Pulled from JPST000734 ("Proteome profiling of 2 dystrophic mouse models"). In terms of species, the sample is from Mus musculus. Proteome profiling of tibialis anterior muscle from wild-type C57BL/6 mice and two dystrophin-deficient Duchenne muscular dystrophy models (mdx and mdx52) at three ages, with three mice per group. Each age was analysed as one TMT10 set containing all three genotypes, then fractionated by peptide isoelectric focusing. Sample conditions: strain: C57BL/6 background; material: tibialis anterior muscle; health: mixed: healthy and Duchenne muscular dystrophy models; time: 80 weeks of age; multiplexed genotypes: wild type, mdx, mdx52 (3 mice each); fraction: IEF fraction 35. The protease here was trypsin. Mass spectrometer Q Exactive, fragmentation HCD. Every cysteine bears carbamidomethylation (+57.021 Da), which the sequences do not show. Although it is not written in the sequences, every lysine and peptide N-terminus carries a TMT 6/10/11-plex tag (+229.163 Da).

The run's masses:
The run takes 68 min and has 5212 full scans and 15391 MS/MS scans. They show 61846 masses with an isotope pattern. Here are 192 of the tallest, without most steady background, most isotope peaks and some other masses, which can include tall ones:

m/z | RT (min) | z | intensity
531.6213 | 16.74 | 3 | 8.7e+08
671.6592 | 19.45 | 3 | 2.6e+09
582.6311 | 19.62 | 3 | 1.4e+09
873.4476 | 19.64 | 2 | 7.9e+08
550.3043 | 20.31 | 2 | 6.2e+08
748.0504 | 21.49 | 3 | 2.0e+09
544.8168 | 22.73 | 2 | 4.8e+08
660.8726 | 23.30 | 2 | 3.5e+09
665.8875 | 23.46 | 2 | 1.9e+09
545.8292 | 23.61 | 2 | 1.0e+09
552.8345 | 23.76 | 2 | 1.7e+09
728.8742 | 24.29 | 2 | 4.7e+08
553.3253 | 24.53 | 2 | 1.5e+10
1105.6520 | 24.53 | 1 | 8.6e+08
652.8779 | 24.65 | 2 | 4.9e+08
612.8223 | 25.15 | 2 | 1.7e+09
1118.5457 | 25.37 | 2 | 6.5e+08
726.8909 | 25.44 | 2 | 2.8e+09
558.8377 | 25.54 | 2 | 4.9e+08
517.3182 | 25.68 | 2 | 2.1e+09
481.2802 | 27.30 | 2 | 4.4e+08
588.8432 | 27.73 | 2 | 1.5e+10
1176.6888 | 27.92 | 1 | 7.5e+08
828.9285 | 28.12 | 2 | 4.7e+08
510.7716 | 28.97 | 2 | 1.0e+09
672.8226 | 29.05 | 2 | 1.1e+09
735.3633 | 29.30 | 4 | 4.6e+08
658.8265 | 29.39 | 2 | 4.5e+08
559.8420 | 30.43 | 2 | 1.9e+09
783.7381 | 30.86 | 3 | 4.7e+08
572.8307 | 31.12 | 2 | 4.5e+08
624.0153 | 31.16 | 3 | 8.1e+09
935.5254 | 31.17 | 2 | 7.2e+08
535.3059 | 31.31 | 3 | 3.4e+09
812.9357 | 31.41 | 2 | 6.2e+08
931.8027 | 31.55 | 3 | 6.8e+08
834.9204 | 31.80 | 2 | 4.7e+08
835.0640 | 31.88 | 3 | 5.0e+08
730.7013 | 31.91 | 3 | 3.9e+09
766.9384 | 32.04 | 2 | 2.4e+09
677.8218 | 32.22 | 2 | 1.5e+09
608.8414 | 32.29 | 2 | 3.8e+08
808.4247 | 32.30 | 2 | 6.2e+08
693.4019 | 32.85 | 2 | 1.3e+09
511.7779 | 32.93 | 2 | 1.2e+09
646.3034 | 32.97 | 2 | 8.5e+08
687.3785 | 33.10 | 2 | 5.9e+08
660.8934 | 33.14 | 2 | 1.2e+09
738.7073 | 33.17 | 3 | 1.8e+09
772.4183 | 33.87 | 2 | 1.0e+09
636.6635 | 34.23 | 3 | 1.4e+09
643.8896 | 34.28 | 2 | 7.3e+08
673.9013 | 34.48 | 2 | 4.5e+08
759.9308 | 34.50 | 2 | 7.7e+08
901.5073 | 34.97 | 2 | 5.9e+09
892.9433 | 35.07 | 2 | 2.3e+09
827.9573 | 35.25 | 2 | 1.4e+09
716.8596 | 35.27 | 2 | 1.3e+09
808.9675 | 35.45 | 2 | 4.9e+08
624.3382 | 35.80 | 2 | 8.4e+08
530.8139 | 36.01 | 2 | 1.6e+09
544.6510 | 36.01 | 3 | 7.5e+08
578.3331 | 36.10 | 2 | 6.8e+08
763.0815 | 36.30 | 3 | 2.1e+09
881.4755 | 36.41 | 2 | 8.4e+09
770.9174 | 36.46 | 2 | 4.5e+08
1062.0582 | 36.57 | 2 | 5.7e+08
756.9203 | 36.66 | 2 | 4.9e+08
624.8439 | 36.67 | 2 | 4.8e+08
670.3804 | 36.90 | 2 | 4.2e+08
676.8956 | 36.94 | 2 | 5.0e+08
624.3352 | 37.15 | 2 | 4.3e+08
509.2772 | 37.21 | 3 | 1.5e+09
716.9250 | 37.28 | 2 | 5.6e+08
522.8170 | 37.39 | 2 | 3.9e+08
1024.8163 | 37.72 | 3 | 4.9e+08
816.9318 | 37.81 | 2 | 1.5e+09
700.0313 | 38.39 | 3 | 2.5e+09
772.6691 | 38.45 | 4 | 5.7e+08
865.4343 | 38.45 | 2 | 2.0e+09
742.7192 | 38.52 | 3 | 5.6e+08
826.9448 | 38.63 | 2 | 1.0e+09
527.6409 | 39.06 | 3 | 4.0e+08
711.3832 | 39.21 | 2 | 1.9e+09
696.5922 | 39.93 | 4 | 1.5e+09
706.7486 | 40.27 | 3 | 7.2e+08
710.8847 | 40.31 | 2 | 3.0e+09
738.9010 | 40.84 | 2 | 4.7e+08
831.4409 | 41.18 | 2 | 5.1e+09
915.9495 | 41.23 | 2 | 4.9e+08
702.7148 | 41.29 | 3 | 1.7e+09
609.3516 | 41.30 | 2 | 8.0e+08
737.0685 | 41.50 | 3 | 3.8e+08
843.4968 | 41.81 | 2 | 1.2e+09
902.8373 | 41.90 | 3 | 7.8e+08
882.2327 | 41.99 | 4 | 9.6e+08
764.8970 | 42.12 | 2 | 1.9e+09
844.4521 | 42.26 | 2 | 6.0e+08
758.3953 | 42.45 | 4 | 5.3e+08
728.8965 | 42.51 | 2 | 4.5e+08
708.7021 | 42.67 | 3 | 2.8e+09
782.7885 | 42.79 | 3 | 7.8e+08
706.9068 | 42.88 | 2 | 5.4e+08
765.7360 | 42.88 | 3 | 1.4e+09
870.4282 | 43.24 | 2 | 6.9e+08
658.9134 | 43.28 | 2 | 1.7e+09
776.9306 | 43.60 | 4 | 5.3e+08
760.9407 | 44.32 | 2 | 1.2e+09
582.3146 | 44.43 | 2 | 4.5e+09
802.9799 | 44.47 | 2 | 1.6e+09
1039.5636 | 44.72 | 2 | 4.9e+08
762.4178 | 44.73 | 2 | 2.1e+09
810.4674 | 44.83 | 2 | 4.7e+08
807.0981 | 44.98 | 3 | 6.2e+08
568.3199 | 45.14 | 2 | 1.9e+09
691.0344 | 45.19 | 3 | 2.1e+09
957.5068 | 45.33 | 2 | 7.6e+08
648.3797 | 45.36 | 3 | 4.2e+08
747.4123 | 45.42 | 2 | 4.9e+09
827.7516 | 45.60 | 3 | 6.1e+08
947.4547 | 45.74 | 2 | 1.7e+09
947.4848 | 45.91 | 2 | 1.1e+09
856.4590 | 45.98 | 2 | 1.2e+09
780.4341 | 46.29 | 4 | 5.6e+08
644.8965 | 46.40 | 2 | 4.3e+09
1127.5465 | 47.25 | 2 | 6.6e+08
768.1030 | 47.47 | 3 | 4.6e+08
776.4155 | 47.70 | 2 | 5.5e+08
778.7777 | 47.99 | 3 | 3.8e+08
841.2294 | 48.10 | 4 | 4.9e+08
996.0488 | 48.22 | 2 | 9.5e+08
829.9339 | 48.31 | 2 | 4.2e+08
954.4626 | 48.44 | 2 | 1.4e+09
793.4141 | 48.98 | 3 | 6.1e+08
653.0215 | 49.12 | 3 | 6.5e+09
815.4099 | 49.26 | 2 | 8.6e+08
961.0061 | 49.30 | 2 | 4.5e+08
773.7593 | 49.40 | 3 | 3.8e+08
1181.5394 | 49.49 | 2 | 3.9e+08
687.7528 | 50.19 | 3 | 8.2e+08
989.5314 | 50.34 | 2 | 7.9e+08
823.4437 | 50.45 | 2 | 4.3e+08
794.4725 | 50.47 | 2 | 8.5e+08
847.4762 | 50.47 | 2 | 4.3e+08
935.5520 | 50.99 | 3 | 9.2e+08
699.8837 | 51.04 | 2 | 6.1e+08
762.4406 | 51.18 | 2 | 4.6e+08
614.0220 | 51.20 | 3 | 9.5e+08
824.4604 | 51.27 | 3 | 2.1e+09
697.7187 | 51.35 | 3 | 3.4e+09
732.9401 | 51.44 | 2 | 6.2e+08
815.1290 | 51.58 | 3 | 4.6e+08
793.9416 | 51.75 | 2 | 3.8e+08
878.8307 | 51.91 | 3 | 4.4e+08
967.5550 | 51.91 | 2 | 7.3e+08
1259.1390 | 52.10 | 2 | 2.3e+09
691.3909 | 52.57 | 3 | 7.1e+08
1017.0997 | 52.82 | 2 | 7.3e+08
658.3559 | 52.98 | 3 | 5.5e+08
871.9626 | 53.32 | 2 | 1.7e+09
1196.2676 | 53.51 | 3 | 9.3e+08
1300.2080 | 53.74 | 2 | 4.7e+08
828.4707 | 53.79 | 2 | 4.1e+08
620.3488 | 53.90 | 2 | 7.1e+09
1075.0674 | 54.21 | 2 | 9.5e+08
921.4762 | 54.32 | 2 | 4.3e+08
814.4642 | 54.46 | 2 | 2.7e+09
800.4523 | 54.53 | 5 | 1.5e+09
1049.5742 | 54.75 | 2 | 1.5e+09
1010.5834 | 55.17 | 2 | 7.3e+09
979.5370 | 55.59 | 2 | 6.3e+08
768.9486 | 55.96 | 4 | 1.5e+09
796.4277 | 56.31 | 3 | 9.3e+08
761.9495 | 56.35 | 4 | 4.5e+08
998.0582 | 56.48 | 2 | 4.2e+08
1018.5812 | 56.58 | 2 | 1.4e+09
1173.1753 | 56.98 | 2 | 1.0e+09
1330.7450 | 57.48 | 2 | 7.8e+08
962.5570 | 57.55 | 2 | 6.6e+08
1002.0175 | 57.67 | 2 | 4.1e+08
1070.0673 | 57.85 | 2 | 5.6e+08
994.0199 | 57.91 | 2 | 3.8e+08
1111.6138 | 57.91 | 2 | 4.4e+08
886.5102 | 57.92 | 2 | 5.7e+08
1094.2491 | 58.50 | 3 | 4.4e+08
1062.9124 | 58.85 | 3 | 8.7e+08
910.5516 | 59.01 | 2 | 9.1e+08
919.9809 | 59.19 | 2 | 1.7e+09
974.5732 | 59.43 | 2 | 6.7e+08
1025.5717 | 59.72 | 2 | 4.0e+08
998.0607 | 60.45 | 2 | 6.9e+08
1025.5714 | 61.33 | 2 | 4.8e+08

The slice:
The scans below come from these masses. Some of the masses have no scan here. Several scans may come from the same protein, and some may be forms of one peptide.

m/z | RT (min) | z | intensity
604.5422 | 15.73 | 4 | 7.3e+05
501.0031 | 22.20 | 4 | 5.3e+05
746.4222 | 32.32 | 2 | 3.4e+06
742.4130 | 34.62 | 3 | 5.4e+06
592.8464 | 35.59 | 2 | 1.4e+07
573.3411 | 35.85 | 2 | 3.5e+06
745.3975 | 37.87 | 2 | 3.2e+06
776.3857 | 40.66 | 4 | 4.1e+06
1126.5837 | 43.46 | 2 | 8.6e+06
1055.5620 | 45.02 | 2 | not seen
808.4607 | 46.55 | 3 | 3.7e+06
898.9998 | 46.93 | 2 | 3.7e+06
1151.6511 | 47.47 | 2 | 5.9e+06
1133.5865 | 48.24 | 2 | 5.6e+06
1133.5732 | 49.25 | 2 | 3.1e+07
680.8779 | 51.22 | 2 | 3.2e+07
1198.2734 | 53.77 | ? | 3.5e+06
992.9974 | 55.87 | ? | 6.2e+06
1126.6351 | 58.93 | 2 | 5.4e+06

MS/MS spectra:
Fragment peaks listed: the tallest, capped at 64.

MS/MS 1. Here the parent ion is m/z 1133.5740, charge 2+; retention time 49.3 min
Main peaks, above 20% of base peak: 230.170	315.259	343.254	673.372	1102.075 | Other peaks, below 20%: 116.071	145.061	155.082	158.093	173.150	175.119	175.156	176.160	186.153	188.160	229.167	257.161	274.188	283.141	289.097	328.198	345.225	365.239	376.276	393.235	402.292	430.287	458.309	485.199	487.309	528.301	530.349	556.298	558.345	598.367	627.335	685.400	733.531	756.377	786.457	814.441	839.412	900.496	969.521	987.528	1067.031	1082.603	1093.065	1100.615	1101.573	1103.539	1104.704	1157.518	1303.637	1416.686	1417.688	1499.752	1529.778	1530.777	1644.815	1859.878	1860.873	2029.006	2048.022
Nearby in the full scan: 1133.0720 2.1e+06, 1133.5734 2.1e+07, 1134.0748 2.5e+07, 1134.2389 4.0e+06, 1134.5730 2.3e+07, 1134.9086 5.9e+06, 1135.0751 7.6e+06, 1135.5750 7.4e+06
Likeliest peptide: ISGADINSICQESGM(ox)LAVR
Estimated probability: 99%
Protein: 26S proteasome regulatory subunit 6B (Psmc4, P54775)
Annotation: internal SG 145.061 | y(1)-NH3+ 158.093 | y(1)+ 175.119 | tag ion 230.170 | y(2)-NH3+ 257.161 | y(2)+ 274.188 | internal CQ 289.097 | a(1)+ 315.259 | y(3)-NH3+ 328.198 | b(1)+ 343.254 | y(3)+ 345.225 | a(2)+ 402.292 | b(2)+ 430.287 | y(4)+ 458.309 | b(3)+ 487.309 | a(4)+ 530.349 | b(4)+ 558.345 | y(6)-CH4SO+ 598.367 | b(5)+ 673.372 | y(7)-CH4SO+ 685.400 | b(6)+ 786.457 | y(8)-CH4SO+ 814.441 | b(7)+ 900.496 | b(8)-H2O+ 969.521 | b(8)+ 987.528 | b(9)-H2O+ 1082.603 | b(9)+ 1100.615 | precursor-CH4SO++ 1101.573 | precursor-CH4SO++ 13C 1102.075 | y(13)-CH4SO+ 1416.686 | y(14)-CH4SO+ 1529.778 | y(14)-CH4SO+ 13C 1530.777

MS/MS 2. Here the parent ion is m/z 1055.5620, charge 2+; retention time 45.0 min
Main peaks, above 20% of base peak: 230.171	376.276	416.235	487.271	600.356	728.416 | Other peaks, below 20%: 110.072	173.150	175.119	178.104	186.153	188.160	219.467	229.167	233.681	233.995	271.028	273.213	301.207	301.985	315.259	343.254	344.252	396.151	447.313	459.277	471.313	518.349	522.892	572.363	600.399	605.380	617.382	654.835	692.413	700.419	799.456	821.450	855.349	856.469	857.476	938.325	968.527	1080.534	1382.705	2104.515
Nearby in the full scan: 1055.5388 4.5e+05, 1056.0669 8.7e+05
Likeliest peptide: ADALQAGASQFESSAAK
Estimated probability: 99%
Protein: Vesicle-associated membrane protein 1 (Vamp1, Q62442)
Annotation: tag ion 230.171 | a(1)+ 273.213 | b(1)+ 301.207 | y(1)+ 376.276 | b(2)+ 416.235 | y(2)+ 447.313 | a(3)+ 459.277 | b(3)+ 487.271 | y(3)+ 518.349 | a(4)+ 572.363 | b(4)+ 600.356 | y(4)+ 605.380 | y(5)+ 692.413 | a(5)+ 700.419 | b(5)+ 728.416 | b(6)+ 799.456 | y(6)+ 821.450 | b(7)+ 856.469 | b(7)+ 13C 857.476 | y(7)+ 968.527 | y(12)+ 1382.705

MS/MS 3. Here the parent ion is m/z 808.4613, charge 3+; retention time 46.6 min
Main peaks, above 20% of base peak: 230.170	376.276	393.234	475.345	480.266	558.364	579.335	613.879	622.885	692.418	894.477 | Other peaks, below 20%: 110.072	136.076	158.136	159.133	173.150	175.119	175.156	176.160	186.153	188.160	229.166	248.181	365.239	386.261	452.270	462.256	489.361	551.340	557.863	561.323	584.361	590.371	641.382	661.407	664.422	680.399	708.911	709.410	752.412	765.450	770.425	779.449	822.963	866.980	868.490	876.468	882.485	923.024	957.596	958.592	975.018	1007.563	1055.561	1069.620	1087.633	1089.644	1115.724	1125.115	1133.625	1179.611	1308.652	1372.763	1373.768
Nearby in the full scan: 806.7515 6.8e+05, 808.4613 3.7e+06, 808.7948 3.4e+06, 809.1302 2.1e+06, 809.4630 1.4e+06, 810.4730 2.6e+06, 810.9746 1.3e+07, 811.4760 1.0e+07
Likeliest peptide: YSVLSDLGDEPKADVK
Estimated probability: 99%
Protein: Cardiomyopathy-associated protein 5 (Cmya5, Q70KF4)
Annotation: imm. Y 136.076 | tag ion 230.170 | a(1)+ 365.239 | y(1)+ 376.276 | b(1)+ 393.234 | a(2)+ 452.270 | b(2)-H2O+ 462.256 | y(2)+ 475.345 | b(2)+ 480.266 | a(3)+ 551.340 | y(6)++ 558.364 | b(3)-H2O+ 561.323 | b(3)+ 579.335 | internal EPK 584.361 | y(3)+ 590.371 | y(7)-H2O++ 613.879 | y(7)++ 622.885 | internal PKAD 641.382 | y(4)+ 661.407 | a(4)+ 664.422 | y(8)++ 680.399 | b(4)+ 692.418 | y(9)++ 708.911 | y(9)++ 13C 709.410 | y(10)++ 765.450 | b(5)+ 779.449 | y(11)++ 822.963 | b(6)-H2O+ 876.468 | b(6)+ 894.477 | y(13)++ 923.024 | b(14)++ 975.018 | b(7)+ 1007.563 | y(6)+ 1115.724 | b(9)+ 1179.611 | b(10)+ 1308.652

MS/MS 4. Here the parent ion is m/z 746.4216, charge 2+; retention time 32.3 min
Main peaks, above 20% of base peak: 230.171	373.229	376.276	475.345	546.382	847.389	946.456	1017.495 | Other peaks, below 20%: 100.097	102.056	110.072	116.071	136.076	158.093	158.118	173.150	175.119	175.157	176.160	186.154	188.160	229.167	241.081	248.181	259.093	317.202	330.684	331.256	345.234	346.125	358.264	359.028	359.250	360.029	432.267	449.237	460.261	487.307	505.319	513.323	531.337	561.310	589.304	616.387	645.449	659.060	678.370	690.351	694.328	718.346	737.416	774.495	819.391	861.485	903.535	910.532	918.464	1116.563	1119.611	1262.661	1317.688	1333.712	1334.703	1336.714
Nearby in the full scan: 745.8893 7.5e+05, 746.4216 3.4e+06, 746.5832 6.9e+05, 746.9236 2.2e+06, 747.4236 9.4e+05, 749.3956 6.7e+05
Likeliest peptide: E(me)SEEEVAVK
Estimated probability: 90%
Protein: Histidine-rich calcium-binding protein (Hrc, Q9WVE4)
Annotation: imm. E 102.056 | tag ion 230.171 | internal EE-H2O 241.081 | internal EE 259.093 | a(1)+ 345.234 | internal SEE 346.125 | y(1)-H2O+ 358.264 | y(1)-NH3+ 359.250 | b(1)+ 373.229 | y(1)+ 376.276 | a(2)+ 432.267 | b(2)+ 460.261 | y(2)+ 475.345 | y(3)+ 546.382 | a(3)+ 561.310 | b(3)+ 589.304 | y(4)+ 645.449 | a(4)+ 690.351 | b(4)+ 718.346 | precursor-H2O++ 737.416 | y(5)+ 774.495 | a(5)+ 819.391 | b(5)+ 847.389 | y(6)+ 903.535 | a(6)+ 918.464 | b(6)+ 946.456 | b(7)+ 1017.495 | b(8)+ 1116.563 | y(8)+ 1119.611

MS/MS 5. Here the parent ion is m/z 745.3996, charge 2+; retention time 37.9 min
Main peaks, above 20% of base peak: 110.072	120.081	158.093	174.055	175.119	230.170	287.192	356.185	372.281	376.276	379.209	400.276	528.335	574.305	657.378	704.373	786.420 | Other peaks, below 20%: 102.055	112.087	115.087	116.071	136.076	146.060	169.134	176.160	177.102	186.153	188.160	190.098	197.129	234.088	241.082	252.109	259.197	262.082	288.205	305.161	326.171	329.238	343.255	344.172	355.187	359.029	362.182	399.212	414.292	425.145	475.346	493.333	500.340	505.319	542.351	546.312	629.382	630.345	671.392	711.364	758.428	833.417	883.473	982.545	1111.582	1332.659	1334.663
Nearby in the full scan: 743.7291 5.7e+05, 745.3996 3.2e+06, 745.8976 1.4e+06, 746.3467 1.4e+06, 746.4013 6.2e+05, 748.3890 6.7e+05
Likeliest peptide: GLQEEPVEGFR
Estimated probability: 99%
Protein: Ubiquitin-conjugating enzyme E2 R1 (Cdc34, Q8CFI2)
Annotation: imm. E 102.055 | imm. R-NH3 112.087 | imm. F 120.081 | y(1)-NH3+ 158.093 | y(1)+ 175.119 | tag ion 230.170 | a(1)+ 259.197 | b(1)+ 287.192 | y(2)-NH3+ 305.161 | internal EPV 326.171 | y(3)-NH3+ 362.182 | a(2)+ 372.281 | y(3)+ 379.209 | b(2)+ 400.276 | a(3)+ 500.340 | b(3)+ 528.335 | a(4)+ 629.382 | b(4)+ 657.378 | y(6)+ 704.373 | a(5)+ 758.428 | b(5)+ 786.420 | y(7)+ 833.417 | b(6)+ 883.473 | b(7)+ 982.545 | b(8)+ 1111.582

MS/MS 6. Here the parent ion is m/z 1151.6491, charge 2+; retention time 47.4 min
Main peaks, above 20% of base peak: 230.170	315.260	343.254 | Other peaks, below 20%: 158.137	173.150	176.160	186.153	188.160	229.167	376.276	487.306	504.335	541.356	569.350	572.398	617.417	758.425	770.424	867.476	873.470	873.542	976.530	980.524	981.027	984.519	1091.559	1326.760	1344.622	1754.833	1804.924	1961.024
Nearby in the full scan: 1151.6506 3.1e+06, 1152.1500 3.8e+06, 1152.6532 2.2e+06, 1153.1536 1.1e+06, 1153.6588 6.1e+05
Likeliest peptide: IPEGEKVDFD(-h2o)DIQK
Estimated probability: 45%
Next best: IPEGEKVDFDD(-h2o)IQK, 45%
Protein: Troponin T, fast skeletal muscle (Tnnt3, Q9QZ47)
Annotation under the best match: tag ion 230.170 | a(1)+ 315.260 | b(1)+ 343.254 | y(1)+ 376.276 | y(2)-NH3+ 487.306 | y(2)+ 504.335 | a(3)+ 541.356 | b(3)+ 569.350 | y(3)+ 617.417 | internal PEGEK 770.424 | y(11)++ 867.476 | y(6)+ 976.530 | y(13)++ 980.524 | y(13)++ 13C 981.027 | y(7)+ 1091.559 | b(8)+ 1326.760

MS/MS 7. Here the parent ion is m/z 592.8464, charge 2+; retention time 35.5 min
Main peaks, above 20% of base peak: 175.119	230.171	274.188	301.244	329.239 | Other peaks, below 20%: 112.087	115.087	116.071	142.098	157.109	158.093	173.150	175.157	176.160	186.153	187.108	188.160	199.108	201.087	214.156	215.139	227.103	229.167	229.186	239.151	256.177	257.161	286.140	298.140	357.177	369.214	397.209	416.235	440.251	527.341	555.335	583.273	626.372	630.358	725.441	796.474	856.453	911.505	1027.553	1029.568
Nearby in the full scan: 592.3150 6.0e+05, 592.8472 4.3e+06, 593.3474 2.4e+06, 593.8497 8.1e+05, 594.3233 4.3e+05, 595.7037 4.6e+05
Likeliest peptide: VPEAVADVR
Estimated probability: 99%
Protein: Adrenodoxin, mitochondrial (Fdx1, P46656)
Annotation: imm. R-NH3 112.087 | y(1)-H2O+ 157.109 | y(1)-NH3+ 158.093 | y(1)+ 175.119 | internal PE-CO 199.108 | internal EA 201.087 | internal PE 227.103 | tag ion 230.171 | y(2)-H2O+ 256.177 | y(2)-NH3+ 257.161 | y(2)+ 274.188 | internal VAD 286.140 | internal PEA 298.140 | a(1)+ 301.244 | b(1)+ 329.239 | internal AVAD 357.177 | internal PEAV 397.209 | a(3)+ 527.341 | b(3)+ 555.335 | internal PEAVAD 583.273 | b(4)+ 626.372 | y(6)+ 630.358 | b(5)+ 725.441 | b(6)+ 796.474 | y(8)+ 856.453 | b(7)+ 911.505

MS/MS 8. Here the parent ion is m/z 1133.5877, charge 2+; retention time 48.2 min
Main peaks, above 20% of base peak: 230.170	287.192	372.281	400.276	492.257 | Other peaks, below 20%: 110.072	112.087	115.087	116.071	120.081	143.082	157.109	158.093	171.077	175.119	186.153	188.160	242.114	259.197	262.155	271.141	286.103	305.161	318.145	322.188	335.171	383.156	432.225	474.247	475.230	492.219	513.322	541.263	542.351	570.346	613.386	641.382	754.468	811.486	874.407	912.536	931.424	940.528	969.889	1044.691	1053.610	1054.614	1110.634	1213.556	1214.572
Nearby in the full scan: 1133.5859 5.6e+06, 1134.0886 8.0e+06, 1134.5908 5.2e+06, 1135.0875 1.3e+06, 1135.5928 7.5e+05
Likeliest peptide: GLP(ox)GALGEIGPQGPP(ox)GDP(ox)GFR
Estimated probability: 70%
Protein: Collagen alpha-2(IV) chain (Col4a2, P08122), if the peptide is right
Annotation: imm. R-NH3 112.087 | imm. F 120.081 | internal P(ox)G-CO 143.082 | y(1)-H2O+ 157.109 | y(1)-NH3+ 158.093 | internal P(ox)G 171.077 | y(1)+ 175.119 | tag ion 230.170 | internal P(ox)GA 242.114 | a(1)+ 259.197 | internal P(ox)GD 286.103 | b(1)+ 287.192 | y(2)-NH3+ 305.161 | internal P(ox)GF 318.145 | y(2)+ 322.188 | a(2)+ 372.281 | internal PP(ox)GD 383.156 | b(2)+ 400.276 | y(4)-H2O+ 474.247 | y(4)-NH3+ 475.230 | y(4)+ 492.257 | b(3)+ 513.322 | internal P(ox)GALGE 541.263 | a(4)+ 542.351 | b(4)+ 570.346 | a(5)+ 613.386 | b(5)+ 641.382 | b(6)+ 754.468 | b(7)+ 811.486 | y(8)+ 874.407 | a(8)+ 912.536 | y(9)+ 931.424 | b(8)+ 940.528 | b(9)+ 1053.610 | b(9)+ 13C 1054.614 | b(10)+ 1110.634 | y(12)+ 1213.556

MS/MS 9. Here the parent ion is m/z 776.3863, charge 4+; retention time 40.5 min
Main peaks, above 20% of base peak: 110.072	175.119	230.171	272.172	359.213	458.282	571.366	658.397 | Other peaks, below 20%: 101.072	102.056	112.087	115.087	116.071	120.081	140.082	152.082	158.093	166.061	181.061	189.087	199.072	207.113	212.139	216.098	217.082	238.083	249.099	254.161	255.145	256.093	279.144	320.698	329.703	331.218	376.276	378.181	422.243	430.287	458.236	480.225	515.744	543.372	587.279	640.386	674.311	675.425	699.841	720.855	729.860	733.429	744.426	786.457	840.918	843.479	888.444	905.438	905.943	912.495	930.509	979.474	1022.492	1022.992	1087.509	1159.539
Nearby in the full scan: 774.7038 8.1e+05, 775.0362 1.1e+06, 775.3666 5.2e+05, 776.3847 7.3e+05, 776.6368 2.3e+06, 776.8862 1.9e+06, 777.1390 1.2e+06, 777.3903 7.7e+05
Likeliest peptide: EVLSQGSESFEHIREQELTSEGEPR
Estimated probability: 99%
Protein: Cardiomyopathy-associated protein 5 (Cmya5, Q70KF4)
Annotation: imm. Q 101.072 | imm. E 102.056 | imm. H 110.072 | imm. R-NH3 112.087 | imm. F 120.081 | y(1)-NH3+ 158.093 | y(1)+ 175.119 | internal TS 189.087 | internal SE-H2O 199.072 | internal SQ 216.098 | internal SE 217.082 | tag ion 230.171 | y(2)-H2O+ 254.161 | y(2)-NH3+ 255.145 | y(2)+ 272.172 | a(1)+ 331.218 | b(1)+ 359.213 | a(2)+ 430.287 | y(4)+ 458.236 | b(2)+ 458.282 | a(3)+ 543.372 | b(3)+ 571.366 | y(5)+ 587.279 | b(4)-H2O+ 640.386 | b(4)+ 658.397 | y(6)+ 674.311 | b(5)+ 786.457 | y(14)++ 840.918 | b(6)+ 843.479 | y(8)+ 888.444 | y(15)++ 905.438 | y(15)++ 13C 905.943 | b(7)-H2O+ 912.495 | b(7)+ 930.509 | y(17)++ 1022.492 | y(17)++ 13C 1022.992

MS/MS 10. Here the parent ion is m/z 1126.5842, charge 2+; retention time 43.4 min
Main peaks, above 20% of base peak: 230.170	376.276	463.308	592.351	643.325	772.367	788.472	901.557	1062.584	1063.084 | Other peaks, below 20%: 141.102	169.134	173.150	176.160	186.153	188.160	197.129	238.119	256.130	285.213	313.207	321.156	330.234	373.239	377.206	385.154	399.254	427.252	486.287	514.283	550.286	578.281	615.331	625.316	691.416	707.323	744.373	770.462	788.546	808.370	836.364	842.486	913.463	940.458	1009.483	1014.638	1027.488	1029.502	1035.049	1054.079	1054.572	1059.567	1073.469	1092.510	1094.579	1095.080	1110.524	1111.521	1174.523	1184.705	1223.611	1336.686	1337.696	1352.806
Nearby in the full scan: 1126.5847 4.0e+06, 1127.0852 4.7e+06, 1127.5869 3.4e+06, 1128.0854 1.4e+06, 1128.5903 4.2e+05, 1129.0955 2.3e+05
Likeliest peptide: M(ox)NSEEPASM(ox)ILPVESK
Estimated probability: 99%
Protein: Cardiomyopathy-associated protein 5 (Cmya5, Q70KF4)
Annotation: tag ion 230.170 | internal PAS-H2O 238.119 | internal PAS 256.130 | y(1)+ 376.276 | b(1)+ 377.206 | b(2)-CH4SO+ 427.252 | y(2)+ 463.308 | b(3)-CH4SO+ 514.283 | a(3)+ 550.286 | b(3)+ 578.281 | y(3)+ 592.351 | b(4)-CH4SO+ 643.325 | y(4)+ 691.416 | b(4)+ 707.323 | y(5)-H2O+ 770.462 | b(5)-CH4SO+ 772.367 | y(5)+ 788.472 | a(5)+ 808.370 | b(5)+ 836.364 | y(6)+ 901.557 | b(7)-CH4SO+ 940.458 | y(7)+ 1014.638 | b(8)-CH4SO+ 1027.488 | b(8)-H2O+ 1073.469 | precursor-CH4SO++ 1094.579 | precursor-CH4SO++ 13C 1095.080 | b(9)-CH4SO+ 1174.523 | y(9)-CH4SO+ 1184.705 | y(11)-CH4SO+ 1352.806

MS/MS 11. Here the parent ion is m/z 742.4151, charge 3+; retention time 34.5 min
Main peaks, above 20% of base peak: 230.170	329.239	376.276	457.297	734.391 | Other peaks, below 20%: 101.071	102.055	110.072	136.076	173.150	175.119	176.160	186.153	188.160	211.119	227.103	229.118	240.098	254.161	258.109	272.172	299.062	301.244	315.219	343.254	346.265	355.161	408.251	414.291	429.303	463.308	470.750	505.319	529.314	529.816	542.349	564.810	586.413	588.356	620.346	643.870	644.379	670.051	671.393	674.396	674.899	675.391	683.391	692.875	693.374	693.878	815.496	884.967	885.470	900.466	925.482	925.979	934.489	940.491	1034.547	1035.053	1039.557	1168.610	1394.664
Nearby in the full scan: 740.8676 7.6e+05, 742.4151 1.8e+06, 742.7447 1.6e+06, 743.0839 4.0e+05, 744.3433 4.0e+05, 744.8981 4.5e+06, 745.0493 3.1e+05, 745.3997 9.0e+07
Likeliest peptide: VQPEQEVEIEARPDK
Estimated probability: 99%
Protein: KN motif and ankyrin repeat domain-containing protein 3 (Kank3, Q9Z1P7)
Annotation: imm. Q 101.071 | imm. E 102.055 | tag ion 230.170 | a(1)+ 301.244 | b(1)+ 329.239 | internal QPE 355.161 | y(1)+ 376.276 | y(5)++ 408.251 | a(2)+ 429.303 | b(2)+ 457.297 | y(7)++ 529.314 | y(7)++ 13C 529.816 | y(3)+ 588.356 | b(4)+ 683.391 | y(5)+ 815.496 | y(13)++ 884.967 | y(13)++ 13C 885.470 | b(14)++ 925.482 | b(14)++ 13C 925.979 | b(6)+ 940.491 | b(7)+ 1039.557 | b(8)+ 1168.610

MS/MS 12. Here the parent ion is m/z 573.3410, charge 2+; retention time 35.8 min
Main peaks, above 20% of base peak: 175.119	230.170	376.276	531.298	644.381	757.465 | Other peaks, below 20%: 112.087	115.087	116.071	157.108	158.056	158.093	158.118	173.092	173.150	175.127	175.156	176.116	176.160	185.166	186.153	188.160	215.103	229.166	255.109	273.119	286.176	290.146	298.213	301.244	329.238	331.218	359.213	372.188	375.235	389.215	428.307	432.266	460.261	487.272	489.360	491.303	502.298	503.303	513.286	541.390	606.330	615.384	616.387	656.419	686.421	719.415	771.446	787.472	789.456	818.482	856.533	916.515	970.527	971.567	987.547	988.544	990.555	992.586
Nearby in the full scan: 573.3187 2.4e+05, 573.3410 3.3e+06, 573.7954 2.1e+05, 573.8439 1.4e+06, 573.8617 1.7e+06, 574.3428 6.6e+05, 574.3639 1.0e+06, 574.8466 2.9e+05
Likeliest peptide: ETALLVDR
Estimated probability: 99%
Protein: Cleavage stimulation factor subunit 3 (Cstf3, Q99LI7)
Annotation: imm. R-NH3 112.087 | y(1)-H2O+ 157.108 | y(1)-NH3+ 158.093 | internal TA 173.092 | y(1)+ 175.119 | internal VD 215.103 | tag ion 230.170 | y(2)-NH3+ 273.119 | internal TAL 286.176 | y(2)+ 290.146 | internal ALL 298.213 | a(1)+ 331.218 | b(1)+ 359.213 | y(3)-NH3+ 372.188 | y(3)+ 389.215 | a(2)+ 432.266 | b(2)+ 460.261 | y(4)+ 502.298 | a(3)+ 503.303 | b(3)-H2O+ 513.286 | b(3)+ 531.298 | y(5)+ 615.384 | a(4)+ 616.387 | b(4)+ 644.381 | y(6)+ 686.421 | b(5)+ 757.465 | y(7)+ 787.472 | b(6)+ 856.533 | b(7)+ 971.567

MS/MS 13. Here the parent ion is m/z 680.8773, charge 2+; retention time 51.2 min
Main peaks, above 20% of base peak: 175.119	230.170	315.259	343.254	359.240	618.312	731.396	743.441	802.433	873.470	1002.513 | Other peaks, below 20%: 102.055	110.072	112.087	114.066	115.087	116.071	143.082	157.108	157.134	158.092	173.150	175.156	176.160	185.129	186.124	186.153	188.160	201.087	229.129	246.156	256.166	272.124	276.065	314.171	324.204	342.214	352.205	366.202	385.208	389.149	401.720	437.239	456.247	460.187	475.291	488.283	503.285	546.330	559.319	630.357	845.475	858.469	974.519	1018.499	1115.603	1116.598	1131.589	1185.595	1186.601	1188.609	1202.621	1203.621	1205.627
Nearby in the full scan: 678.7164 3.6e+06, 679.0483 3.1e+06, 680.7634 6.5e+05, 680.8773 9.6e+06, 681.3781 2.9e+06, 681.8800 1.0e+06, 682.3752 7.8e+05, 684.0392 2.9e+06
Likeliest peptide: ICDIAAELAR
Estimated probability: 99%
Protein: Importin-5 (Ipo5, Q8BKC5)
Annotation: imm. E 102.055 | imm. R-NH3 112.087 | internal AA-CO 115.087 | internal AA 143.082 | y(1)-H2O+ 157.108 | internal IA-CO 157.134 | y(1)-NH3+ 158.092 | y(1)+ 175.119 | internal IA 185.129 | internal AE 201.087 | y(2)-NH3+ 229.129 | tag ion 230.170 | y(2)+ 246.156 | internal IAA 256.166 | internal AAE 272.124 | internal CD 276.065 | internal AEL 314.171 | a(1)+ 315.259 | y(3)-NH3+ 342.214 | b(1)+ 343.254 | y(3)+ 359.240 | internal IAAE 385.208 | internal CDI 389.149 | internal CDIA 460.187 | a(2)+ 475.291 | y(4)+ 488.283 | b(2)+ 503.285 | y(5)+ 559.319 | b(3)+ 618.312 | y(6)+ 630.357 | b(4)+ 731.396 | y(7)+ 743.441 | b(5)+ 802.433 | a(6)+ 845.475 | y(8)+ 858.469 | b(6)+ 873.470 | a(7)+ 974.519 | b(7)+ 1002.513 | y(9)+ 1018.499 | b(8)+ 1115.603 | b(8)+ 13C 1116.598

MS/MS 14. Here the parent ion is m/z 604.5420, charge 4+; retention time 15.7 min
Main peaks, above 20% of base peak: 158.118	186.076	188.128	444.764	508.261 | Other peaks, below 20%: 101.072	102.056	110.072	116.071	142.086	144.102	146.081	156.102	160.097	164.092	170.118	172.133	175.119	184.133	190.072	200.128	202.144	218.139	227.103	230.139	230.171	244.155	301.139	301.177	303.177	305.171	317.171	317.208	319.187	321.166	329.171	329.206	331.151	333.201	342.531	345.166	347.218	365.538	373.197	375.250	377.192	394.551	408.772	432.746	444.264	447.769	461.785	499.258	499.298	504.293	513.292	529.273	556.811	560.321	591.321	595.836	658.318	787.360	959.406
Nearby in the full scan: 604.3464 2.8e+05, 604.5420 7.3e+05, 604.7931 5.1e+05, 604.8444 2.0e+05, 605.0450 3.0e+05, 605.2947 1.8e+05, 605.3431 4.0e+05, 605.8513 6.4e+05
Likeliest peptide: not identified

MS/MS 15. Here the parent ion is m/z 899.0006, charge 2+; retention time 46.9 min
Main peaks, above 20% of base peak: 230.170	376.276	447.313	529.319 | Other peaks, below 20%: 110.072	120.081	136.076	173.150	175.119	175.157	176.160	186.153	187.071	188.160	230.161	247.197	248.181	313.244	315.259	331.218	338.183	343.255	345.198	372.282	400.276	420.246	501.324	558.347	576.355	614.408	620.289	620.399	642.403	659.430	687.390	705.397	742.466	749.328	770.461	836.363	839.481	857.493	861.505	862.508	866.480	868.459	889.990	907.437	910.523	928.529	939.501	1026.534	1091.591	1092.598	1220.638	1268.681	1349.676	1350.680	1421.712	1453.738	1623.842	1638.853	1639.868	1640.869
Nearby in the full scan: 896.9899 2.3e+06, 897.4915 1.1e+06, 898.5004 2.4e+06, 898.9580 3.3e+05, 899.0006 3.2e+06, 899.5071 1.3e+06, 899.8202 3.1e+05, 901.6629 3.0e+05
Likeliest peptide: LGELQSAYEEAK isolated at M+1
Estimated probability: 99%
Protein: Myosin XVIIIb (Myo18b, E9PV66)
Annotation: imm. Y 136.076 | internal GE 187.071 | tag ion 230.170 | a(1)+ 315.259 | b(1)+ 343.255 | a(2)+ 372.282 | y(1)+ 376.276 | b(2)+ 400.276 | y(2)+ 447.313 | a(3)+ 501.324 | b(3)+ 529.319 | y(3)-H2O+ 558.347 | y(3)+ 576.355 | a(4)+ 614.408 | b(4)+ 642.403 | y(4)-H2O+ 687.390 | y(4)+ 705.397 | a(5)+ 742.466 | b(5)+ 770.461 | b(6)-H2O+ 839.481 | b(6)+ 857.493 | y(5)+ 868.459 | precursor-NH3++ 889.990 | b(7)-H2O+ 910.523 | b(7)+ 928.529 | y(6)+ 939.501 | y(7)+ 1026.534 | b(8)+ 1091.591 | b(8)+ 13C 1092.598 | b(9)+ 1220.638 | b(10)+ 1349.676 | b(10)+ 13C 1350.680 | y(11)+ 1453.738

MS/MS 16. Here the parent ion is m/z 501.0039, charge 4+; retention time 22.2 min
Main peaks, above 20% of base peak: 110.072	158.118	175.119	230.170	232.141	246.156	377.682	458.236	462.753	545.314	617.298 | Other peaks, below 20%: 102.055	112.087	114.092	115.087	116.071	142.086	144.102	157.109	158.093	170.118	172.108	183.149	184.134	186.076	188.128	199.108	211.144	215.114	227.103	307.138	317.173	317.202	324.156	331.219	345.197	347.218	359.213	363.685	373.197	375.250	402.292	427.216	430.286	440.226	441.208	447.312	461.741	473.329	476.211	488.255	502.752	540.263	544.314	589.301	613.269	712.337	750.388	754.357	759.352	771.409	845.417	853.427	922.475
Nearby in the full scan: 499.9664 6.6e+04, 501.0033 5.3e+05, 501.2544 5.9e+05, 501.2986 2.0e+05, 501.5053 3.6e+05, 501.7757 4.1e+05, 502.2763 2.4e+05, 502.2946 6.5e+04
Likeliest peptide: EEEHVPEPIVHRDEG
Estimated probability: 99%
Protein: a variant or close relative of Cardiomyopathy-associated protein 5 (Cmya5, Q70KF4)
Annotation: imm. E 102.055 | imm. H 110.072 | imm. R-NH3 112.087 | tag ion 230.170 | y(5)++ 307.138 | internal PEP 324.156 | a(1)+ 331.219 | b(1)+ 359.213 | b(4)++ 377.682 | b(5)++ 427.216 | y(8)++ 461.741 | y(4)+ 476.211 | b(2)+ 488.255 | b(7)++ 540.263 | a(3)+ 589.301 | y(5)+ 613.269 | b(3)+ 617.298 | y(6)+ 712.337 | b(4)+ 754.357 | b(5)+ 853.427 | y(8)+ 922.475

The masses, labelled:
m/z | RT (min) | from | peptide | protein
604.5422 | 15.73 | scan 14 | unlabelled | -
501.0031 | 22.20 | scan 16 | EEEHVPEPIVHRDEG | a variant or close relative of Cmya5
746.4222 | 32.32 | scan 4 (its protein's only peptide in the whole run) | E(me)SEEEVAVK | Hrc (rests on one peptide)
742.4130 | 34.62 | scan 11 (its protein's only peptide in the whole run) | VQPEQEVEIEARPDK | Kank3 (rests on one peptide)
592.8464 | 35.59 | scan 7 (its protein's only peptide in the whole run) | VPEAVADVR | Fdx1 (rests on one peptide)
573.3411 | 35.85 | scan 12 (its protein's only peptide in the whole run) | ETALLVDR | Cstf3 (rests on one peptide)
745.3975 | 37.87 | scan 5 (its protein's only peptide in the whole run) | GLQEEPVEGFR | Cdc34 (rests on one peptide)
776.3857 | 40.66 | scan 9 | EVLSQGSESFEHIREQELTSEGEPR | Cmya5
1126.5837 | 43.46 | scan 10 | M(ox)NSEEPASM(ox)ILPVESK | Cmya5
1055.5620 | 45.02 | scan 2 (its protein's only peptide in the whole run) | ADALQAGASQFESSAAK | Vamp1 (rests on one peptide)
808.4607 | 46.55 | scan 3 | YSVLSDLGDEPKADVK | Cmya5
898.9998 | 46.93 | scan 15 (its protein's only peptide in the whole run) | LGELQSAYEEAK isolated at M+1 | Myo18b (rests on one peptide)
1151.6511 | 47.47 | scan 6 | IPEGEKVDFD(-h2o)DIQK (site uncertain) | Tnnt3
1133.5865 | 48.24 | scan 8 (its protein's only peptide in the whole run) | GLP(ox)GALGEIGPQGPP(ox)GDP(ox)GFR (uncertain) | Col4a2, if the peptide is right (rests on one peptide)
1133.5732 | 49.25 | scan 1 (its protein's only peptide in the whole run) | ISGADINSICQESGM(ox)LAVR | Psmc4 (rests on one peptide)
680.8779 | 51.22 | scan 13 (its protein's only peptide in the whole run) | ICDIAAELAR | Ipo5 (rests on one peptide)
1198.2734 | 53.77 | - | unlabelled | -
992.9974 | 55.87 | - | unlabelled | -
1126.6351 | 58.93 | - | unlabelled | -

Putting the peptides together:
- Scans 3, 9, 10 and 16: 4 peptides of Cardiomyopathy-associated protein 5 (Cmya5, Q70KF4) or of its close relatives.